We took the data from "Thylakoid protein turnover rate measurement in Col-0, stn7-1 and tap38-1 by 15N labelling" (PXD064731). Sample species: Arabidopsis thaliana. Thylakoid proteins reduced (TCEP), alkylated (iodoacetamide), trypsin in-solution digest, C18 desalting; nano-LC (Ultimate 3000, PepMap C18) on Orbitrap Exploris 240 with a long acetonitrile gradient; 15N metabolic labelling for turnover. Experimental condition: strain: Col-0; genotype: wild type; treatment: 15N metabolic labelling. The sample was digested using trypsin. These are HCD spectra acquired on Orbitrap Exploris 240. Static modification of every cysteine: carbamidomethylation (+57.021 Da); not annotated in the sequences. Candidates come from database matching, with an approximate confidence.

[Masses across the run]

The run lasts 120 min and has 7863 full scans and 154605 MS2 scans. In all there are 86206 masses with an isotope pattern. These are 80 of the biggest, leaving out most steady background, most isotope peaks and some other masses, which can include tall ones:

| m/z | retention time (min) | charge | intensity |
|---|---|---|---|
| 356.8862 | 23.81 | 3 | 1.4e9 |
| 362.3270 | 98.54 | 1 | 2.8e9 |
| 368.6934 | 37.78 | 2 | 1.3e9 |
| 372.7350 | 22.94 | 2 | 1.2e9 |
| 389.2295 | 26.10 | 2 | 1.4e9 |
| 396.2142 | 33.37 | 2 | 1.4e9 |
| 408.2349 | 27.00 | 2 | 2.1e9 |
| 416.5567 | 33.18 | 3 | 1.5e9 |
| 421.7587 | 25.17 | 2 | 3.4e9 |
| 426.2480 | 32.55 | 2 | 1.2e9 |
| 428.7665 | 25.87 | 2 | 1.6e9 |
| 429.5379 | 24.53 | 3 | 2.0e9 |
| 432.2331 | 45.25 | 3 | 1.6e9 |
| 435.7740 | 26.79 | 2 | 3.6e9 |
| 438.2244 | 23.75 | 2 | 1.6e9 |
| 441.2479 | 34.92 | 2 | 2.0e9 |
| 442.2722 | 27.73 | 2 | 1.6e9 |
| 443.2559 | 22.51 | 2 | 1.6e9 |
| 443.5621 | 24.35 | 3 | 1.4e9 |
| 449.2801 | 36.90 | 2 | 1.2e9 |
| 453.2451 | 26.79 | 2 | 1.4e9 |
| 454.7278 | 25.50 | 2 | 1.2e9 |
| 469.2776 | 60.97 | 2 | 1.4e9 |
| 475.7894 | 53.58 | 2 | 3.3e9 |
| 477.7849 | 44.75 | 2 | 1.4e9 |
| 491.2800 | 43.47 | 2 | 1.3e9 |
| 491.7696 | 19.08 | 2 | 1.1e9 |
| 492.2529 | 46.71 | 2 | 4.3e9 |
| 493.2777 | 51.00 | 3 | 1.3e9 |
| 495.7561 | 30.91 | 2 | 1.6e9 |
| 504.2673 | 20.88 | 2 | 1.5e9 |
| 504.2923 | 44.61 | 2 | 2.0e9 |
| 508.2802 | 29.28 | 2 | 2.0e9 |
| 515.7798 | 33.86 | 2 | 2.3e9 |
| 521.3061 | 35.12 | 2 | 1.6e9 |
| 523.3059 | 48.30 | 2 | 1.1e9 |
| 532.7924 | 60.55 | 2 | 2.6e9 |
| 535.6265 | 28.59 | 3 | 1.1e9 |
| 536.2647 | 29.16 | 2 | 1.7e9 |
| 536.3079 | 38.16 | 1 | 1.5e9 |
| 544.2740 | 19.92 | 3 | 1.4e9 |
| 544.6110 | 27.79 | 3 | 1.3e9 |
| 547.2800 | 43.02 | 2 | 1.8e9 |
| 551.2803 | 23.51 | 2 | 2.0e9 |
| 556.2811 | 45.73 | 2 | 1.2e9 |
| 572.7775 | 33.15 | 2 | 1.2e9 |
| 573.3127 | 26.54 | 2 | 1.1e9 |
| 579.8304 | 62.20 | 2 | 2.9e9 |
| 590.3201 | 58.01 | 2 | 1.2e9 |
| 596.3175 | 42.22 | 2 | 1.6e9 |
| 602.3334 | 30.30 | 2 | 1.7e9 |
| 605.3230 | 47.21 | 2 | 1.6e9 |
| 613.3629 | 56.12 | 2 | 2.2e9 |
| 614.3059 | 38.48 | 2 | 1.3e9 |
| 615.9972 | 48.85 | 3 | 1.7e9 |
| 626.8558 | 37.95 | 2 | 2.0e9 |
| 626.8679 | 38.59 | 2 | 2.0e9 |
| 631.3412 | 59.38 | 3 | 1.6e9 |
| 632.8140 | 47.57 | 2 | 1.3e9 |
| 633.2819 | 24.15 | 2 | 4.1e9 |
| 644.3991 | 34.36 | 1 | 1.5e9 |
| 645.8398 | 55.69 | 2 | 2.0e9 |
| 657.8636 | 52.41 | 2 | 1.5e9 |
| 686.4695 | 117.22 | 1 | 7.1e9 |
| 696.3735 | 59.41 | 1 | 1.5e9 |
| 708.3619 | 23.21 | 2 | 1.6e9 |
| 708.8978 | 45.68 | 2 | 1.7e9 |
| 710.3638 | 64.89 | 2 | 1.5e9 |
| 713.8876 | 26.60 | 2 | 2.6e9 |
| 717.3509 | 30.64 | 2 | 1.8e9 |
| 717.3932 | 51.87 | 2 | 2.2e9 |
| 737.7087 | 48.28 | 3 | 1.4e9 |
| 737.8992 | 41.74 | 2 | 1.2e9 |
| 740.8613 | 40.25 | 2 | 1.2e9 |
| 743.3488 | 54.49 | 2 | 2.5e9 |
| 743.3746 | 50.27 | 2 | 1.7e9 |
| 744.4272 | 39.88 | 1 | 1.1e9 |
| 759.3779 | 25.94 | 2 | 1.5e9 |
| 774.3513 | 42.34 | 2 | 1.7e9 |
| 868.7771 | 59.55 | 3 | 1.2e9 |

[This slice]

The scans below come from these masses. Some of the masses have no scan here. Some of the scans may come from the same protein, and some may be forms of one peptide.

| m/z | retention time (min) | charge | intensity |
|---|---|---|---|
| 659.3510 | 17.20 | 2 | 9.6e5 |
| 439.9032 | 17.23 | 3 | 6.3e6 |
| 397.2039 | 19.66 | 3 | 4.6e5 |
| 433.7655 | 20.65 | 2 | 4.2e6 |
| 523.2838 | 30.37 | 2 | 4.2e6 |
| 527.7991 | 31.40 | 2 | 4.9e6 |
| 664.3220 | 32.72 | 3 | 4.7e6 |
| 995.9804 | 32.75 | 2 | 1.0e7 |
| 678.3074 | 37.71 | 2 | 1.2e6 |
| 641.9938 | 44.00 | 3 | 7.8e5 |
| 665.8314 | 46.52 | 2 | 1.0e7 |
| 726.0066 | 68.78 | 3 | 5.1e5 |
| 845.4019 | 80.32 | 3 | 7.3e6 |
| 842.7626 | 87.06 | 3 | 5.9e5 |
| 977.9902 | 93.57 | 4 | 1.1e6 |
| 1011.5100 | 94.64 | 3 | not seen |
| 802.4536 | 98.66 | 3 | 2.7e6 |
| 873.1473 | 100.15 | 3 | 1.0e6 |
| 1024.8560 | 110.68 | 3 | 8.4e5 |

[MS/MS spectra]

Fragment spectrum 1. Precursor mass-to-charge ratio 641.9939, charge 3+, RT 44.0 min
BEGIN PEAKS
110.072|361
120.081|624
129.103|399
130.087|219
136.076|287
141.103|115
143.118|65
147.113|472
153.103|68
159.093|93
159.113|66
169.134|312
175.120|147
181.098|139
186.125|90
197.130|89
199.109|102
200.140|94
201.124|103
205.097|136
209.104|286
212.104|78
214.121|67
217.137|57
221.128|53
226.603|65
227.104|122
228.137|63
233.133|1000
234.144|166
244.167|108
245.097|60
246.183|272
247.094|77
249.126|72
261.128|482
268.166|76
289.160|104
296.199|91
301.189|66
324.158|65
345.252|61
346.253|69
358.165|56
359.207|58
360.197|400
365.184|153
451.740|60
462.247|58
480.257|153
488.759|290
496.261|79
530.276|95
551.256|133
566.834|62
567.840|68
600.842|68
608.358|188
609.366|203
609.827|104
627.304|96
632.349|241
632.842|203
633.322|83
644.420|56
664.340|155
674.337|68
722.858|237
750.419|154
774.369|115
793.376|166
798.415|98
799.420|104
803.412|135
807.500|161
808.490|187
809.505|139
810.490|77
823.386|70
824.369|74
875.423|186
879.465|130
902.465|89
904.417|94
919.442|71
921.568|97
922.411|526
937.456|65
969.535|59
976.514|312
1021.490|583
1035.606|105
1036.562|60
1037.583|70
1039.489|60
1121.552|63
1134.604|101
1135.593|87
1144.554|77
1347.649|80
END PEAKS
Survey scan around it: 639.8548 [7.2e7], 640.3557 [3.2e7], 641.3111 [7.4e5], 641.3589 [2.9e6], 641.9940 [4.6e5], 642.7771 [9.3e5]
ID: HAISAPPEVFTFMHSPR [99%]
Marked peaks: 120.081 -> imm(F) | 110.072 -> imm(H) | 209.104 -> b2 | 722.858 -> y12^2 | 875.423 -> y7 | 793.376 -> y14-17^2 | 480.257 -> b5 | 175.120 -> y1 | 803.412 -> b8 | 774.369 -> y6 | 289.160 -> b6^2 | 627.304 -> y5 | 902.465 -> b9 | 1347.649 -> y11 | 496.261 -> y4 | 674.337 -> y11^2 | 324.158 -> PPE internal | 1121.552 -> y9 | 451.740 -> b9^2 | 359.207 -> y3 | 462.247 -> b5-18
Further peaks fit a co-eluting peptide: M[Oxidation]LVEELADMSK (2+, m/z 641.31): 147.113 -> y1 | 234.144 -> y2 | 261.128 -> b2 | 360.197 -> b3 | 365.184 -> y3 | 664.340 -> y6 | 1021.490 -> y9

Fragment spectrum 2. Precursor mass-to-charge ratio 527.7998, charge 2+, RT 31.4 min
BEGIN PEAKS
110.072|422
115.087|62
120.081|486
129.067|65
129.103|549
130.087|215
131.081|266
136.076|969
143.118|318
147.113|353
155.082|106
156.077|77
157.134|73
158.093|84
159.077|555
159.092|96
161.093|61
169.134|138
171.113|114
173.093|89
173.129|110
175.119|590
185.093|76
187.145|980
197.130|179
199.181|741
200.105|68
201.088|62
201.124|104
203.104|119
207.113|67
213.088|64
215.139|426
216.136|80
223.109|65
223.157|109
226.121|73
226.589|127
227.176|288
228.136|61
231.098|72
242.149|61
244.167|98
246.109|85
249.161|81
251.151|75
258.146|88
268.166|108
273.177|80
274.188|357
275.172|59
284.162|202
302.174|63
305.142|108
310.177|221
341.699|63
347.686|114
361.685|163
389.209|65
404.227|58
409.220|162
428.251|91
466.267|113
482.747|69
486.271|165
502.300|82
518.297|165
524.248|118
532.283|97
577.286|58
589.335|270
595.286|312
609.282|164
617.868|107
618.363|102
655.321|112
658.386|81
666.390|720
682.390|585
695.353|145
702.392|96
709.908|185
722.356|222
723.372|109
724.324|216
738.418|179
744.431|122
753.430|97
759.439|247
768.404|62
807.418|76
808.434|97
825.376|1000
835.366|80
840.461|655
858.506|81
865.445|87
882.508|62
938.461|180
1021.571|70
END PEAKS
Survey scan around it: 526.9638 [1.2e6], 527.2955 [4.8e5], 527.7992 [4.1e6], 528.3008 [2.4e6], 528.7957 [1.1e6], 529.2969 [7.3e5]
ID: TLSAPVPDVR [99%]
Marked peaks: 187.145 -> a2 | 666.390 -> b7 | 840.461 -> y8 | 175.119 -> y1 | 682.390 -> y6 | 215.139 -> b2 | 274.188 -> y2 | 284.162 -> b3-18 | 197.130 -> b2-18 | 486.271 -> y4 | 268.166 -> APV internal | 753.430 -> y7 | 158.093 -> y1-17 | 302.174 -> b3 | 341.699 -> y6^2

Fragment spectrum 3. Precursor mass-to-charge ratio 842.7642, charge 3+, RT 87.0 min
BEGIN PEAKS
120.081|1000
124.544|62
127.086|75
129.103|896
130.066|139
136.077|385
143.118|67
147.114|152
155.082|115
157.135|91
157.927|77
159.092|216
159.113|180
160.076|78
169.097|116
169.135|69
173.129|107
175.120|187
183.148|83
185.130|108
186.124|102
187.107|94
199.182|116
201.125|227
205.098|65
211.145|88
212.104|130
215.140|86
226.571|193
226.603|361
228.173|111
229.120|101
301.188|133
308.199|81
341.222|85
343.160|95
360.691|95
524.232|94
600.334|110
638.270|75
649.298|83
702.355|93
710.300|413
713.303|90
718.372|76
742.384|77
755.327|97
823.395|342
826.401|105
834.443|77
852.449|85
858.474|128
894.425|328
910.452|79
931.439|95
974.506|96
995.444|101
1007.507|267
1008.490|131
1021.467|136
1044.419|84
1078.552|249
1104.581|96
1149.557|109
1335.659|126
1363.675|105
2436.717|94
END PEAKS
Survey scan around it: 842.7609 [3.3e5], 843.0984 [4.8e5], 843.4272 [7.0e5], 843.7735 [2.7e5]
ID: SVKPPIFSCFGDIALAIGEDFDK [90%]
Marked peaks: 120.081 -> imm(F) | 129.103 -> y1-18 | 710.300 -> y6 | 823.395 -> y7 | 894.425 -> y8 | 1007.507 -> y9 | 1078.552 -> y10 | 159.113 -> a2 | 147.114 -> y1 | 1335.659 -> b12 | 169.097 -> b2-18 | 1363.675 -> y13 | 187.107 -> b2 | 524.232 -> y4 | 852.449 -> b16^2 | 308.199 -> PPI internal

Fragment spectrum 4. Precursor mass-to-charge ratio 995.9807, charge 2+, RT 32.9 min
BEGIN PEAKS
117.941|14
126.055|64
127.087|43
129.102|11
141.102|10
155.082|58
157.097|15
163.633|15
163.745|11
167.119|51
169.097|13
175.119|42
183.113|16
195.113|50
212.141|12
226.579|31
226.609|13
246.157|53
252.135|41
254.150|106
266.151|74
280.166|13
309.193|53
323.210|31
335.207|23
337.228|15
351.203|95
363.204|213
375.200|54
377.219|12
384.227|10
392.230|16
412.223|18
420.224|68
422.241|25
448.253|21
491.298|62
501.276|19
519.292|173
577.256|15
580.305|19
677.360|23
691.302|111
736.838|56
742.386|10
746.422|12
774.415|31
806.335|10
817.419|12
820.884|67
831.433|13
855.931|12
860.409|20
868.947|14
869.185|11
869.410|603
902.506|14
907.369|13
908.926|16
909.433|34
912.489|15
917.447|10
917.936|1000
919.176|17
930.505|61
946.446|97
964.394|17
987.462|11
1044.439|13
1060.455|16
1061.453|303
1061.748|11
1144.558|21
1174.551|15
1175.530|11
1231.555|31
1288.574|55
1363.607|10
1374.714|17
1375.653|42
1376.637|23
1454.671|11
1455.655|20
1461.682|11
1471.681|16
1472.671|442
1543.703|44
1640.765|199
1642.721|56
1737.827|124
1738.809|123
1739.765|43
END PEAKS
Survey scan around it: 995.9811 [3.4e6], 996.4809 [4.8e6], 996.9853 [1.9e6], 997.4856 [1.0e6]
ID: VGPPPAPSGGLPGTDNSDQ[Deamidated]AR [99%]
Marked peaks: 917.936 -> y19^2 | 869.410 -> y18^2 | 1472.671 -> y15 | 1061.453 -> y10 | 363.204 -> PPPA internal | 1640.765 -> y17 | 519.292 -> b6 | 1737.827 -> y18 | 691.302 -> y6 | 254.150 -> b3 | 946.446 -> y20^2 | 351.203 -> b4 | 266.151 -> PPA internal | 820.884 -> y17^2 | 491.298 -> a6 | 930.505 -> b11 | 155.082 -> GP internal | 736.838 -> y15^2 | 1288.574 -> y13 | 375.200 -> y3 | 246.157 -> y2 | 167.119 -> PP-28 internal | 195.113 -> PP internal | 1543.703 -> y16 | 127.087 -> GP-28 internal | 175.119 -> y1 | 252.135 -> GPP internal | 909.433 -> y19-17^2 | 323.210 -> a4 | 1231.555 -> y12 | 448.253 -> b5 | 1455.655 -> y15-17 | 860.409 -> y18-18^2 | 501.276 -> b6-18 | 412.223 -> PSGGL internal | 964.394 -> y9 | 908.926 -> y19-18^2 | 577.256 -> y5 | 912.489 -> b11-18 | 157.097 -> b2 | 1174.551 -> y11 | 902.506 -> a11 | 169.097 -> PA internal | 1044.439 -> y10-17 | 907.369 -> y8 | 817.419 -> b10 | 987.462 -> p-17^2 | 1454.671 -> y15-18 | 129.102 -> a2 | 742.386 -> b9-18 | 806.335 -> y7 | 141.102 -> PA-28 internal

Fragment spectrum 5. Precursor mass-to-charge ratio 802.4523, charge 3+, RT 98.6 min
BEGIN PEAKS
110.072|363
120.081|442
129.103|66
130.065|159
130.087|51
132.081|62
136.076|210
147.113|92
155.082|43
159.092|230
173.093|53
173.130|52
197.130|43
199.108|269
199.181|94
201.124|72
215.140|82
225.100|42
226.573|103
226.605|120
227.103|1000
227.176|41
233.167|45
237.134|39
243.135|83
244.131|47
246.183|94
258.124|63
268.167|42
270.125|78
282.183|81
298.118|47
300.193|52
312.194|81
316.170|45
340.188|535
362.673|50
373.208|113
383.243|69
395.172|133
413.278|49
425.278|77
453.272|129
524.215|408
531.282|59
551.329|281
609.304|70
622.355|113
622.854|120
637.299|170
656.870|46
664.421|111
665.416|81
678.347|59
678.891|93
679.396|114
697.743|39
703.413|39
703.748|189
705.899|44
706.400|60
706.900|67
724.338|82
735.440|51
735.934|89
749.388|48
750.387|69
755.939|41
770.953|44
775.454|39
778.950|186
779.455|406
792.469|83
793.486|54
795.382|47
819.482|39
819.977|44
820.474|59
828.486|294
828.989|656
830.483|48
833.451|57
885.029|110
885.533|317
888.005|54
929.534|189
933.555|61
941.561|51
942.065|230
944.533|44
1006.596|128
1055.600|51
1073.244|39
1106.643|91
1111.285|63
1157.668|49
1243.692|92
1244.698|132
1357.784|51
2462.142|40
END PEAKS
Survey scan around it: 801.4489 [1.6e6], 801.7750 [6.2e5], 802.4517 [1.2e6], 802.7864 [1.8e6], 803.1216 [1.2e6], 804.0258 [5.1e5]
ID: [Gln->pyro-Glu]-QWPELIVSLLSNIHQLPAHVK [99%]
Marked peaks: 340.188 -> PEL internal | 524.215 -> b4 | 110.072 -> imm(H) | 828.486 -> y15^2 | 551.329 -> y5 | 159.092 -> imm(W) | 929.534 -> y8 | 778.950 -> y14^2 | 637.299 -> b5 | 395.172 -> b3 | 1244.698 -> y11 isotope | 453.272 -> PELI internal | 622.854 -> y11^2 isotope | 679.396 -> y12^2 isotope | 622.355 -> y11^2 | 664.421 -> y6 | 885.029 -> y16^2 | 246.183 -> y2 | 678.891 -> y12^2 | 1243.692 -> y11 | 147.113 -> y1 | 792.469 -> y7 | 282.183 -> LPA internal | 270.125 -> a2 | 609.304 -> a5 | 750.387 -> b6 | 383.243 -> y3 | 129.103 -> y1-18 | 820.474 -> y15-17^2 isotope | 300.193 -> IVS internal | 941.561 -> y17^2 | 735.440 -> y13^2 | 130.087 -> y1-17 | 413.278 -> LIVS internal | 298.118 -> b2 | 819.977 -> y15-17^2 | 775.454 -> y7-17 | 703.413 -> y19^3 | 819.482 -> y15-18^2

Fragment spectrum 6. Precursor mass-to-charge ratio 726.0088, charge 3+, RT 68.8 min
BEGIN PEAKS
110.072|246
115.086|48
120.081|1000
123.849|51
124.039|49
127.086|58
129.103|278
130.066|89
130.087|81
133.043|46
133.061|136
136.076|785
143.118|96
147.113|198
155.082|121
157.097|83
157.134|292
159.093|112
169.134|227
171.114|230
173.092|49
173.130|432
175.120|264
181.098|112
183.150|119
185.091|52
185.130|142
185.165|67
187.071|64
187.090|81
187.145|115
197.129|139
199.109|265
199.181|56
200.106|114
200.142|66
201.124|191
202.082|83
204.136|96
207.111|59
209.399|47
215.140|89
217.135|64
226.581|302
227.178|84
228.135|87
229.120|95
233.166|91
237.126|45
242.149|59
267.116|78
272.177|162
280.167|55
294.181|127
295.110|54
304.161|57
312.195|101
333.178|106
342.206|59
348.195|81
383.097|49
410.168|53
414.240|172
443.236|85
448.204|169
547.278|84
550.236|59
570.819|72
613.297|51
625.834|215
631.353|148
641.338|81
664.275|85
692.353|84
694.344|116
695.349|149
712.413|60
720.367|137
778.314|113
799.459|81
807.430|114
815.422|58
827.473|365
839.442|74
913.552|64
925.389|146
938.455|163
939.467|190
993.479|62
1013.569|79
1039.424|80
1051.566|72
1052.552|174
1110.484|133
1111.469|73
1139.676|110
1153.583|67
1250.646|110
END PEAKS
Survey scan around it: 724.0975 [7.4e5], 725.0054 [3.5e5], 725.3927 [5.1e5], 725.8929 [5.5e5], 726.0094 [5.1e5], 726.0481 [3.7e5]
ID: ALYMALGFAQANFNNDMER [99%]
Marked peaks: 120.081 -> imm(F) | 136.076 -> imm(Y) | 157.134 -> a2 | 175.120 -> y1 | 925.389 -> y7 | 185.130 -> b2 | 720.367 -> b7 | 1110.484 -> y9 | 778.314 -> y6 | 664.275 -> y5 | 348.195 -> b3 | 1039.424 -> y8 | 550.236 -> y4 | 242.149 -> ALG internal | 304.161 -> y2

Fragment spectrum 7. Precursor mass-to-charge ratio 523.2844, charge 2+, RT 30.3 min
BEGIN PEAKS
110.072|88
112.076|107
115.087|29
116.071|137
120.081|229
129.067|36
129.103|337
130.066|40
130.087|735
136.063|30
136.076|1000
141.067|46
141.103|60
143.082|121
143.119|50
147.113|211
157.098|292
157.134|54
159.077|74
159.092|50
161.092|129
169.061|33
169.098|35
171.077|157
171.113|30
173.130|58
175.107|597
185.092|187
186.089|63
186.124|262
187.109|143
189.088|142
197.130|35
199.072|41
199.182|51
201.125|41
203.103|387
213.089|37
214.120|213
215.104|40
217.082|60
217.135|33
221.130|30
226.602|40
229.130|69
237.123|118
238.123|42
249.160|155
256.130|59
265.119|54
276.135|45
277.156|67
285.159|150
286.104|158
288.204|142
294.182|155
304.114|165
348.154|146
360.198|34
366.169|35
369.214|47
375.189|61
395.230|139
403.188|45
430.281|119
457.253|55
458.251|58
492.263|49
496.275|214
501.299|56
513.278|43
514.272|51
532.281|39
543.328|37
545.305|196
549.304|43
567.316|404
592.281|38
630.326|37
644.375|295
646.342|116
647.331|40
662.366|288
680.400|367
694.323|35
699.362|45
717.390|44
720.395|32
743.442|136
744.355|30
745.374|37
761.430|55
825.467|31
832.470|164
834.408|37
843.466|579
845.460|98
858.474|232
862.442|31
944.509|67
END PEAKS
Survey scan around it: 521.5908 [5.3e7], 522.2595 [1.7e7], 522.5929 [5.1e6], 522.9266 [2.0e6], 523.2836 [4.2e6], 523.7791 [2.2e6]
ID: TTYLATTFK [99%]
Marked peaks: 136.076 -> imm(Y) | 130.087 -> y1-17 | 175.107 -> a2 | 843.466 -> y7 | 567.316 -> y5 | 203.103 -> b2 | 680.400 -> y6 | 129.103 -> y1-18 | 120.081 -> imm(F) | 496.275 -> y4 | 147.113 -> y1 | 185.092 -> b2-18 | 294.182 -> y2 | 348.154 -> b3-18 | 395.230 -> y3 | 237.123 -> TY-28 internal | 277.156 -> y2-17 | 944.509 -> y8 | 265.119 -> TY internal | 549.304 -> y5-18 | 532.281 -> b5-18 | 366.169 -> b3

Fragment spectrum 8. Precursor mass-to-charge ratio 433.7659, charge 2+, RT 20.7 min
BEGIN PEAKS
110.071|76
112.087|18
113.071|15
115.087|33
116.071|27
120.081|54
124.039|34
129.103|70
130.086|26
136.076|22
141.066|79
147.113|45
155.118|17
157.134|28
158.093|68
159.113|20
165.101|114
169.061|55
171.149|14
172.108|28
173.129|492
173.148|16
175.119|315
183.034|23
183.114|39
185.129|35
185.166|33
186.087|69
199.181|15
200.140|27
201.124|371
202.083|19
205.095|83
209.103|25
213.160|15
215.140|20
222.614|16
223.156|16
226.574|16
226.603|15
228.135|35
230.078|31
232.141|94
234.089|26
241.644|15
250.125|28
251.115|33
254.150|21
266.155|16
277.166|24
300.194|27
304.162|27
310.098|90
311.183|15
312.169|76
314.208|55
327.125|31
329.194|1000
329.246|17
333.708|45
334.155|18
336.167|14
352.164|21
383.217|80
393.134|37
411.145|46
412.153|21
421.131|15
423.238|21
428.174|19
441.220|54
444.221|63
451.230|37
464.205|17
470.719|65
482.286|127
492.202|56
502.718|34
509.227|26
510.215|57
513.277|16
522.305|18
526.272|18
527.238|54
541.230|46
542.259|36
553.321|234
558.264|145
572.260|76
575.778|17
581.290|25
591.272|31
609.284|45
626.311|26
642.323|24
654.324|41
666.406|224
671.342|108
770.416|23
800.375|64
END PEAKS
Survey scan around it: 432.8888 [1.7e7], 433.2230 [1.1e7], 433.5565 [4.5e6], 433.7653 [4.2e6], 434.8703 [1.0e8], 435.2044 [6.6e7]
ID: SLLAVAHR [99%]
Marked peaks: 173.129 -> a2 | 201.124 -> b2 | 175.119 -> y1 | 553.321 -> y5 | 666.406 -> y6 | 482.286 -> y4 | 383.217 -> y3 | 110.071 -> imm(H) | 158.093 -> y1-17 | 314.208 -> b3 | 333.708 -> y6^2 | 183.114 -> b2-18 | 277.166 -> y5^2 | 112.087 -> imm(R-17) | 241.644 -> y4^2

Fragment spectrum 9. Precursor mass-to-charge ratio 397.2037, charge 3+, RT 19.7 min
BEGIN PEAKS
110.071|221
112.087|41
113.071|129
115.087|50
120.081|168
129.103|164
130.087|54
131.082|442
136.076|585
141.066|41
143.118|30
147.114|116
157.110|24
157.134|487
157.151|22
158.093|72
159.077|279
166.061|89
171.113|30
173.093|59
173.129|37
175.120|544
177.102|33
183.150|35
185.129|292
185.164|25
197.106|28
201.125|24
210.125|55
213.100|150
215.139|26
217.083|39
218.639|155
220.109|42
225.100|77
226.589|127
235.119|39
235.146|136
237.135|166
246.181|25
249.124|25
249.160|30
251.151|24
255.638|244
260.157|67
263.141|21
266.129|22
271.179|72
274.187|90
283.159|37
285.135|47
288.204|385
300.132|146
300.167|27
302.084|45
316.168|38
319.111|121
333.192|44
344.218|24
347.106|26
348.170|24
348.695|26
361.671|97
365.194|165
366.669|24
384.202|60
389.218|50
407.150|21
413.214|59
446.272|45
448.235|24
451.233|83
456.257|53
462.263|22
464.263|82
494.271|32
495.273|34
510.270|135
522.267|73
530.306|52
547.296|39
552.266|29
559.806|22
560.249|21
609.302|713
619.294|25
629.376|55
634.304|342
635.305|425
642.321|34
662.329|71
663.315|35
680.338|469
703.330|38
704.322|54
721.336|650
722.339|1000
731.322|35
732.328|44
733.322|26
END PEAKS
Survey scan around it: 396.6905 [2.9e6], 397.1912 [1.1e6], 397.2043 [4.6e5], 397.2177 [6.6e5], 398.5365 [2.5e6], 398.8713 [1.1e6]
ID: VHQVTDPLSHG [99%]
Marked peaks: 680.338 -> b6 | 255.638 -> y5^2 | 110.071 -> imm(H) | 237.135 -> b2 | 365.194 -> b3 | 213.100 -> y2 | 300.132 -> y3 | 510.270 -> y5 | 464.263 -> b4 | 662.329 -> b6-18 | 413.214 -> y4 | 547.296 -> b5-18 | 283.159 -> b5^2 | 663.315 -> b6-17 | 348.170 -> b3-17

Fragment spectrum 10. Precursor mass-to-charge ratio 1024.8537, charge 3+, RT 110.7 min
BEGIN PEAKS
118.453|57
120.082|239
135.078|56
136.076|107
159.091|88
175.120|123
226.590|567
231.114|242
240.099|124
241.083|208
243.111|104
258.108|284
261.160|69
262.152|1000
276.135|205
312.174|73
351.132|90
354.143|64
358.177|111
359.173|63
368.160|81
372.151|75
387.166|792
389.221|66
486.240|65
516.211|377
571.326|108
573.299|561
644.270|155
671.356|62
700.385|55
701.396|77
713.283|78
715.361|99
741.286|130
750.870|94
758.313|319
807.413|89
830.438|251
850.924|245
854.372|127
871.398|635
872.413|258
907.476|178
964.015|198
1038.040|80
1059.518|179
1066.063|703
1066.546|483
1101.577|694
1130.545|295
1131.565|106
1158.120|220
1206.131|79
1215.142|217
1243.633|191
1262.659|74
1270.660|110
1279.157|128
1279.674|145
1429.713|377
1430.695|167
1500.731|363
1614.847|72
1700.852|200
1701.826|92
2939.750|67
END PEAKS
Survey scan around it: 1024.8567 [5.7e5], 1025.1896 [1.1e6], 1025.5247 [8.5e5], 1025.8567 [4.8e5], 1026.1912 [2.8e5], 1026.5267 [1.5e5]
ID: [Gln->pyro-Glu]-QFQEQNLAGFLLSLAGELANDEKPVDSR [99%]
Marked peaks: 262.152 -> y2 | 387.166 -> b3 | 1066.063 -> y20^2 | 1101.577 -> y21^2 | 871.398 -> b7 | 573.299 -> y5 | 516.211 -> b4 | 1429.713 -> y13 | 1500.731 -> y14 | 758.313 -> b6 | 1130.545 -> y10 | 258.108 -> QE internal | 830.438 -> y7 | 850.924 -> y16^2 | 231.114 -> a2 | 120.082 -> imm(F) | 1158.120 -> y22^2 | 1215.142 -> y23^2 | 276.135 -> FQ internal | 1700.852 -> b16 | 964.015 -> y18^2 | 1243.633 -> y11 | 1059.518 -> y9 | 907.476 -> y17^2 | 644.270 -> b5 | 741.286 -> b6-17 | 1279.157 -> y24^2 | 854.372 -> b7-17 | 240.099 -> QE-18 internal | 175.120 -> y1 | 1270.660 -> y24-17^2 | 243.111 -> QN internal | 715.361 -> y13^2 | 750.870 -> y14^2 | 807.413 -> y15^2 | 1206.131 -> y23-18^2 | 701.396 -> y6 | 372.151 -> EQN internal | 261.160 -> FL internal | 389.221 -> LAGF internal | 354.143 -> EQN-18 internal | 359.173 -> a3

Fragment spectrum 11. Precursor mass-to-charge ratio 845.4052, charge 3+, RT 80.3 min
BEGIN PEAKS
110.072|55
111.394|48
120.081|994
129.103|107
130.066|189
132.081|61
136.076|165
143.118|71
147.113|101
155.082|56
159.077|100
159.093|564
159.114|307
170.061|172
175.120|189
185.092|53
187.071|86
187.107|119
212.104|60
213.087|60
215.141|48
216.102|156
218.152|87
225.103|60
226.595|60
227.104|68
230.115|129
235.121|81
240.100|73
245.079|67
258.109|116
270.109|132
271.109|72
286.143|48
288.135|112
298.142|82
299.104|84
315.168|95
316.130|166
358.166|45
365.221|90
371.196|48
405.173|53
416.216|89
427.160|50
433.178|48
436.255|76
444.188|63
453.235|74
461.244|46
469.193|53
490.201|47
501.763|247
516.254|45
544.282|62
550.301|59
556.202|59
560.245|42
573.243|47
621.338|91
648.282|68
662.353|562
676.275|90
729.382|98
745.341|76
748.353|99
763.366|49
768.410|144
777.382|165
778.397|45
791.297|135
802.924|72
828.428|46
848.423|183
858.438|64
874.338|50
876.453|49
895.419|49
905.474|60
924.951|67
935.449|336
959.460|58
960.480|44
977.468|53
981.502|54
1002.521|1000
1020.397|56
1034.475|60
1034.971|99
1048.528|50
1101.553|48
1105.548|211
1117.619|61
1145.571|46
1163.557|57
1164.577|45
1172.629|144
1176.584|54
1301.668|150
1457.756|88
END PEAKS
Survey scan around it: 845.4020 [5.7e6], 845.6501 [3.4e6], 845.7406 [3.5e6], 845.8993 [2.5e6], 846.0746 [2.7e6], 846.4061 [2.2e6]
ID: WEQELDEFGVEGIPHFAFLDR [99%]
Marked peaks: 1002.521 -> y8 | 120.081 -> imm(F) | 159.093 -> imm(W) | 501.763 -> y8^2 | 175.120 -> y1 | 316.130 -> b2 | 1301.668 -> y11 | 1172.629 -> y10 | 768.410 -> y6 | 230.115 -> EQ-28 internal | 258.109 -> EQ internal | 288.135 -> a2 | 159.077 -> EG-28 internal | 729.382 -> y13^2 | 621.338 -> y5 | 1457.756 -> y13 | 187.071 -> EG internal | 235.121 -> PH internal | 453.235 -> y7^2 | 240.100 -> EQ-18 internal | 802.924 -> y14^2 | 245.079 -> DE internal | 924.951 -> y16^2 | 858.438 -> y15-18^2 | 444.188 -> b3 | 905.474 -> y7 | 556.202 -> b4-17 | 550.301 -> y4 | 110.072 -> imm(H) | 981.502 -> y17^2 | 427.160 -> b3-17 | 286.143 -> GVE internal | 371.196 -> QEL internal

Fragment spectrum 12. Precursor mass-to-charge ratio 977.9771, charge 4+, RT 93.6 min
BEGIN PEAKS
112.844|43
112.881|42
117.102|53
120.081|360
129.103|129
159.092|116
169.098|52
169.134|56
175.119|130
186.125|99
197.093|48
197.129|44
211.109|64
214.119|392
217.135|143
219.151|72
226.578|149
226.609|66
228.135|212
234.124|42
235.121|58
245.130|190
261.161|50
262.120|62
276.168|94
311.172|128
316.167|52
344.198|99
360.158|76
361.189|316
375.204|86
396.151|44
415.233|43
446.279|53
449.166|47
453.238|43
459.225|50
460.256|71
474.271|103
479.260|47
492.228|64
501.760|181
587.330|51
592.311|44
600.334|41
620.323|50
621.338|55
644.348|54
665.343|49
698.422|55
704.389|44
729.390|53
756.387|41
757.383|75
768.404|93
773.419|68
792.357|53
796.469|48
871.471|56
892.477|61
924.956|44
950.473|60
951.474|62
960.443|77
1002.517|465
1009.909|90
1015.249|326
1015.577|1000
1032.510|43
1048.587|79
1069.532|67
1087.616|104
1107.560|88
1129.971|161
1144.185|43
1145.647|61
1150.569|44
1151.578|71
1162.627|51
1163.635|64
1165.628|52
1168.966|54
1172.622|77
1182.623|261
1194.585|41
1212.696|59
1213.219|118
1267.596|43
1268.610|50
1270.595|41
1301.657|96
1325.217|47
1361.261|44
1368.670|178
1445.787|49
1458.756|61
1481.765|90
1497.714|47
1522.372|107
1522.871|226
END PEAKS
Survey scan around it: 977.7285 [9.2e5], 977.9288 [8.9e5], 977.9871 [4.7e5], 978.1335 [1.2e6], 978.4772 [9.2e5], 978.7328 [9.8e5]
Against scan 11, this peptide measures about 1374.69 Da heavier. The peaks in common include that scan's y6, y7^2, y8, y8^2, y10, y11, y13^2 and y16^2.
ID: VNFVMLNVDNTKWEQELDEFGVEGIPHFAFLDR [99%]
Marked peaks: 1002.517 -> y8 | 214.119 -> b2 | 120.081 -> imm(F) | 361.189 -> b3 | 501.760 -> y8^2 | 175.119 -> y1 | 311.172 -> y5^2 | 159.092 -> imm(W) | 344.198 -> VML internal | 186.125 -> a2 | 1301.657 -> y11 | 768.404 -> y6 | 1172.622 -> y10 | 460.256 -> b4 | 492.228 -> NFVM internal | 621.338 -> y5 | 729.390 -> y13^2 | 197.093 -> b2-17 | 449.166 -> DEFG internal | 1150.569 -> y29^3 | 704.389 -> b6 | 924.956 -> y16^2 | 453.238 -> y7^2 | 1267.596 -> y21^2 | 1032.510 -> b9 | 1270.595 -> y32^3

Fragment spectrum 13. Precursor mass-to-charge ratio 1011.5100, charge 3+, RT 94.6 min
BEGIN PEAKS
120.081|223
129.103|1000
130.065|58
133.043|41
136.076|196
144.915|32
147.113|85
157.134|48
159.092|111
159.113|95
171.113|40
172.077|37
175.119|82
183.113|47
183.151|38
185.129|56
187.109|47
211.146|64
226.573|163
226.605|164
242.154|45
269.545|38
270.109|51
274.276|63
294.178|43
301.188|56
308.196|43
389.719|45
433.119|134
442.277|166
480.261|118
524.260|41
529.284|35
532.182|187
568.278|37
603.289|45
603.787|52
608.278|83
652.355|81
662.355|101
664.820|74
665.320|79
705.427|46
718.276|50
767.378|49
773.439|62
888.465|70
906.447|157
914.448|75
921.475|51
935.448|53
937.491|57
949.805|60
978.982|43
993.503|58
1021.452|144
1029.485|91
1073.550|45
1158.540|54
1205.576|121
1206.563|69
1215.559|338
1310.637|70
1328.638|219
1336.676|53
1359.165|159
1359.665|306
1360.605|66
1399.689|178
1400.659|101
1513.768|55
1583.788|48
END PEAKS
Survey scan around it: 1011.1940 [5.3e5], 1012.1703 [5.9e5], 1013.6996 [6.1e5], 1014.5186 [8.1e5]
ID: SVKPPIFSCFGDIALAIGEDFDKYWR as its M+1 isotope [99%]
Marked peaks: 1215.559 -> y9 | 1359.665 -> y23^2 isotope | 120.081 -> imm(F) | 1328.638 -> y10 | 136.076 -> imm(Y) | 1399.689 -> y11 | 1359.165 -> y23^2 | 906.447 -> y15^2 | 1205.576 -> y20^2 | 159.092 -> imm(W) | 159.113 -> a2 | 1029.485 -> y7 | 608.278 -> y9^2 | 175.119 -> y1 | 652.355 -> y4 | 665.320 -> y10^2 isotope | 914.448 -> y6 | 664.820 -> y10^2 | 1310.637 -> y22^2 | 993.503 -> b19-17^2 | 937.491 -> b18^2 | 1158.540 -> y8 | 767.378 -> y5 | 1583.788 -> y13 | 187.109 -> b2 | 308.196 -> PPI internal | 133.043 -> imm(C(cam)) | 524.260 -> y3

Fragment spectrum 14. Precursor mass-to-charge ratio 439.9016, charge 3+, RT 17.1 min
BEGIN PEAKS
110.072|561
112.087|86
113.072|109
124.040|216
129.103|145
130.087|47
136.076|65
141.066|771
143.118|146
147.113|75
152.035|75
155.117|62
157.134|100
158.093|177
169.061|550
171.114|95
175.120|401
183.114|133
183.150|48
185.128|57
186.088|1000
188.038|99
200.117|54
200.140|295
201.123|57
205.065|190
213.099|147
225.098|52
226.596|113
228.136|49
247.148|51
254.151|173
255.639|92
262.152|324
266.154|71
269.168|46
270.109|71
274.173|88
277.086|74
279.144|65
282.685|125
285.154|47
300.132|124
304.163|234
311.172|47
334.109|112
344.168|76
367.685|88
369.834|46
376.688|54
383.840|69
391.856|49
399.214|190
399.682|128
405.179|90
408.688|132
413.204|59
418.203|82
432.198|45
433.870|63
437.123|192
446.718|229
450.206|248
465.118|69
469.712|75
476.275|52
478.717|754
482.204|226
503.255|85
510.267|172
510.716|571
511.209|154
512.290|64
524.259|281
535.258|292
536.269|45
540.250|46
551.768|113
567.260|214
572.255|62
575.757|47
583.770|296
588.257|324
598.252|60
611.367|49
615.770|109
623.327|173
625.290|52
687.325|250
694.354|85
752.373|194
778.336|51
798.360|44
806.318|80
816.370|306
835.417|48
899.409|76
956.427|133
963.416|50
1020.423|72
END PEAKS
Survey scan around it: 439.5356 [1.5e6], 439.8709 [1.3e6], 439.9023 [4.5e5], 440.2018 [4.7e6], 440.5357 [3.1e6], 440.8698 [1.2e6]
Against scan 9, the neutral mass is about 128.09 Da heavier. The peaks in common include scan 9's y2, y3, y5 and y5^2.
ID: KVHQVTDPLSHG [90%]
Marked peaks: 110.072 -> imm(H) | 510.267 -> y5 | 213.099 -> y2 | 300.132 -> y3 | 255.639 -> y5^2 | 413.204 -> y8^2 | 625.290 -> y6 | 247.148 -> b4^2

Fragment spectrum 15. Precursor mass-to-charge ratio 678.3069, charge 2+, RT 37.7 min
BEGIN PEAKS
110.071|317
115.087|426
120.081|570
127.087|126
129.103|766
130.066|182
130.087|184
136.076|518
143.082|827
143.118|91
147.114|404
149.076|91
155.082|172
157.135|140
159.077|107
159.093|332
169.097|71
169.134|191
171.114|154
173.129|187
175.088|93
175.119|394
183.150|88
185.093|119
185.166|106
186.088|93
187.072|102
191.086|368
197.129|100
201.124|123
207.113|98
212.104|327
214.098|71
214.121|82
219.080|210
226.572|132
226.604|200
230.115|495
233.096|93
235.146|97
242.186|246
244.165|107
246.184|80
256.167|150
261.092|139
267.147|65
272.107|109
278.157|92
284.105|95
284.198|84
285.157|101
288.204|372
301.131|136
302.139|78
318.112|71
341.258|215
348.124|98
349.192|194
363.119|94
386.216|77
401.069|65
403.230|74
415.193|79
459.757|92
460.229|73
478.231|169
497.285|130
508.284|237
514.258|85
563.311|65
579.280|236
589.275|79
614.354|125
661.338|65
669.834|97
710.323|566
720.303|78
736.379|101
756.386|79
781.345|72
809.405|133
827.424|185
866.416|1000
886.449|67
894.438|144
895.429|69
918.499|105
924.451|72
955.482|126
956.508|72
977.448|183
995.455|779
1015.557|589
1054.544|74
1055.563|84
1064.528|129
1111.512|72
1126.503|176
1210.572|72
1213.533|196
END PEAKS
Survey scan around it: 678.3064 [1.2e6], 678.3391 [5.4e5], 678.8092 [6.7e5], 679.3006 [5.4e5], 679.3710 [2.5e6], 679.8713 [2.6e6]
ID: AASMEGVMTEAMK [99%]
Marked peaks: 866.416 -> y8 | 143.082 -> b2 | 995.455 -> y9 | 129.103 -> y1-18 | 710.323 -> y6 | 230.115 -> b3 | 115.087 -> a2 | 147.114 -> y1 | 212.104 -> b3-18 | 579.280 -> y5 | 1213.533 -> y11 | 349.192 -> y3 | 130.087 -> y1-17 | 977.448 -> y9-18 | 1126.503 -> y10 | 478.231 -> y4 | 809.405 -> y7 | 348.124 -> SME internal | 278.157 -> y2 | 460.229 -> y4-18 | 318.112 -> MEG internal

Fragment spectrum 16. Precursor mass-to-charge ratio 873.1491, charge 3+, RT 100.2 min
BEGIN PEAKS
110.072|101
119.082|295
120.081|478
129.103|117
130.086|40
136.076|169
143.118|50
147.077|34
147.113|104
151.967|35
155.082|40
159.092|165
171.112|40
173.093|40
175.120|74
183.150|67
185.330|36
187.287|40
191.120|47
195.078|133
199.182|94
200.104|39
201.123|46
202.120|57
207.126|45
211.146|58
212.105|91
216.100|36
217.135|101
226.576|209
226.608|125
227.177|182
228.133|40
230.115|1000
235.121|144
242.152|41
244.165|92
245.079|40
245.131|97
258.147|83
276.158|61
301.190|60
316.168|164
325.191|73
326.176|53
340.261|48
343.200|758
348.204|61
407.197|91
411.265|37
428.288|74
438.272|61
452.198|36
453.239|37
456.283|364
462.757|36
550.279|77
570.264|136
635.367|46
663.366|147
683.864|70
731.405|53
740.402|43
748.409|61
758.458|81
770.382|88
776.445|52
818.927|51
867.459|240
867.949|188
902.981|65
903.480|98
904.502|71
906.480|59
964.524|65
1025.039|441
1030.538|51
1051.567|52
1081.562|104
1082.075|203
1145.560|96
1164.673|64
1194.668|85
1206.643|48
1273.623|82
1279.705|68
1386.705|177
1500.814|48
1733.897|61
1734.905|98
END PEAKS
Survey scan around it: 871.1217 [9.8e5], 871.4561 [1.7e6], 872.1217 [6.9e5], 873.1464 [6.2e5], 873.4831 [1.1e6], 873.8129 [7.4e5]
ID: TQLLIPFAPHILQFLDSIYMEK [99%]
Marked peaks: 230.115 -> b2 | 343.200 -> b3 | 120.081 -> imm(F) | 1025.039 -> y17^2 | 456.283 -> b4 | 867.459 -> y14^2 | 227.177 -> LL internal | 1386.705 -> y11 | 136.076 -> imm(Y) | 316.168 -> PFA internal | 663.366 -> PFAPHI internal | 235.121 -> PH internal | 570.264 -> y4 | 129.103 -> y1-18 | 1081.562 -> y18^2 | 147.113 -> y1 | 217.135 -> PF-28 internal | 110.072 -> imm(H) | 1734.905 -> y14 isotope | 903.480 -> y15^2 isotope | 245.131 -> PF internal | 1145.560 -> y9 | 199.182 -> LL-28 internal | 407.197 -> y3 | 212.105 -> b2-18 | 770.382 -> y6 | 1194.668 -> y20^2 | 258.147 -> y2-18 | 1273.623 -> y10 | 550.279 -> PFAPH internal | 428.288 -> a4 | 325.191 -> b3-18 | 183.150 -> IP-28 internal | 902.981 -> y15^2 | 1733.897 -> y14 | 276.158 -> y2 | 438.272 -> b4-18 | 348.204 -> PHI internal | 211.146 -> IP internal | 202.120 -> a2 | 326.176 -> b3-17 | 818.927 -> y13^2 | 340.261 -> LLI internal | 201.123 -> SI internal | 207.126 -> PH-28 internal | 242.152 -> QL internal | 130.086 -> y1-17

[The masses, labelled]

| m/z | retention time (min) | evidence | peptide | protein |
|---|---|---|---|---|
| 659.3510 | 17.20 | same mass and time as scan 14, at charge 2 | KVHQVTDPLSHG | HCF164 |
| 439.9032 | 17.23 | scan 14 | KVHQVTDPLSHG | HCF164 |
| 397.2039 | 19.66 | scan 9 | VHQVTDPLSHG | HCF164 |
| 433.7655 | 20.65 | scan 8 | SLLAVAHR | KPNB1 |
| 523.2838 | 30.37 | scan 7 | TTYLATTFK | VTE6 |
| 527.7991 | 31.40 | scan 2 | TLSAPVPDVR | KPNB1 |
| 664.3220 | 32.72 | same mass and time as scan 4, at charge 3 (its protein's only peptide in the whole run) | VGPPPAPSGGLPGTDNSDQ[Deamidated]AR | 16 kDa subunit of oxygen evolving system of photosystem II (A0A178UY46) (rests on one peptide) |
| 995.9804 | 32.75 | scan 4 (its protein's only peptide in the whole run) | VGPPPAPSGGLPGTDNSDQ[Deamidated]AR | 16 kDa subunit of oxygen evolving system of photosystem II (A0A178UY46) (rests on one peptide) |
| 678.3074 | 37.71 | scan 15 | AASMEGVMTEAMK | VTE6 |
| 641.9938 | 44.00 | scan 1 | HAISAPPEVFTFMHSPR | NOT1 |
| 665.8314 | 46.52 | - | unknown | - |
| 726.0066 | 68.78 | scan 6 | ALYMALGFAQANFNNDMER | KPNB1 |
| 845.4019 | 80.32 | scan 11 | WEQELDEFGVEGIPHFAFLDR | HCF164 |
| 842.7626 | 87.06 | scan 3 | SVKPPIFSCFGDIALAIGEDFDK | KPNB1 |
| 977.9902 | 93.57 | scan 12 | VNFVMLNVDNTKWEQELDEFGVEGIPHFAFLDR | HCF164 |
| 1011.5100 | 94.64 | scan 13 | SVKPPIFSCFGDIALAIGEDFDKYWR as its M+1 isotope | KPNB1 |
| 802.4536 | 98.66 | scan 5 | [Gln->pyro-Glu]-QWPELIVSLLSNIHQLPAHVK | KPNB1 |
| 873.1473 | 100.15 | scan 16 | TQLLIPFAPHILQFLDSIYMEK | KPNB1 |
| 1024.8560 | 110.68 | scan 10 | [Gln->pyro-Glu]-QFQEQNLAGFLLSLAGELANDEKPVDSR | KPNB1 |

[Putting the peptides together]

- Scans 2, 3, 5, 6, 8, 10, 13 and 16: 8 peptides of Importin subunit beta-1 (KPNB1, Q9FJD4). These scans cover residues 29-56, 100-109, 128-148, 199-217, 507-514, 706-731 and 782-803 of its 870 residues.
- Scans 7 and 15: 2 peptides of Protein VTE6, chloroplastic (VTE6, Q9SYM0). These scans cover residues 65-77 and 225-233 of its 333 residues.
- Scans 9, 11, 12 and 14: 4 peptides of Thioredoxin-like protein HCF164, chloroplastic (HCF164, O23166). These scans cover residues 171-203 and 250-261 of its 261 residues.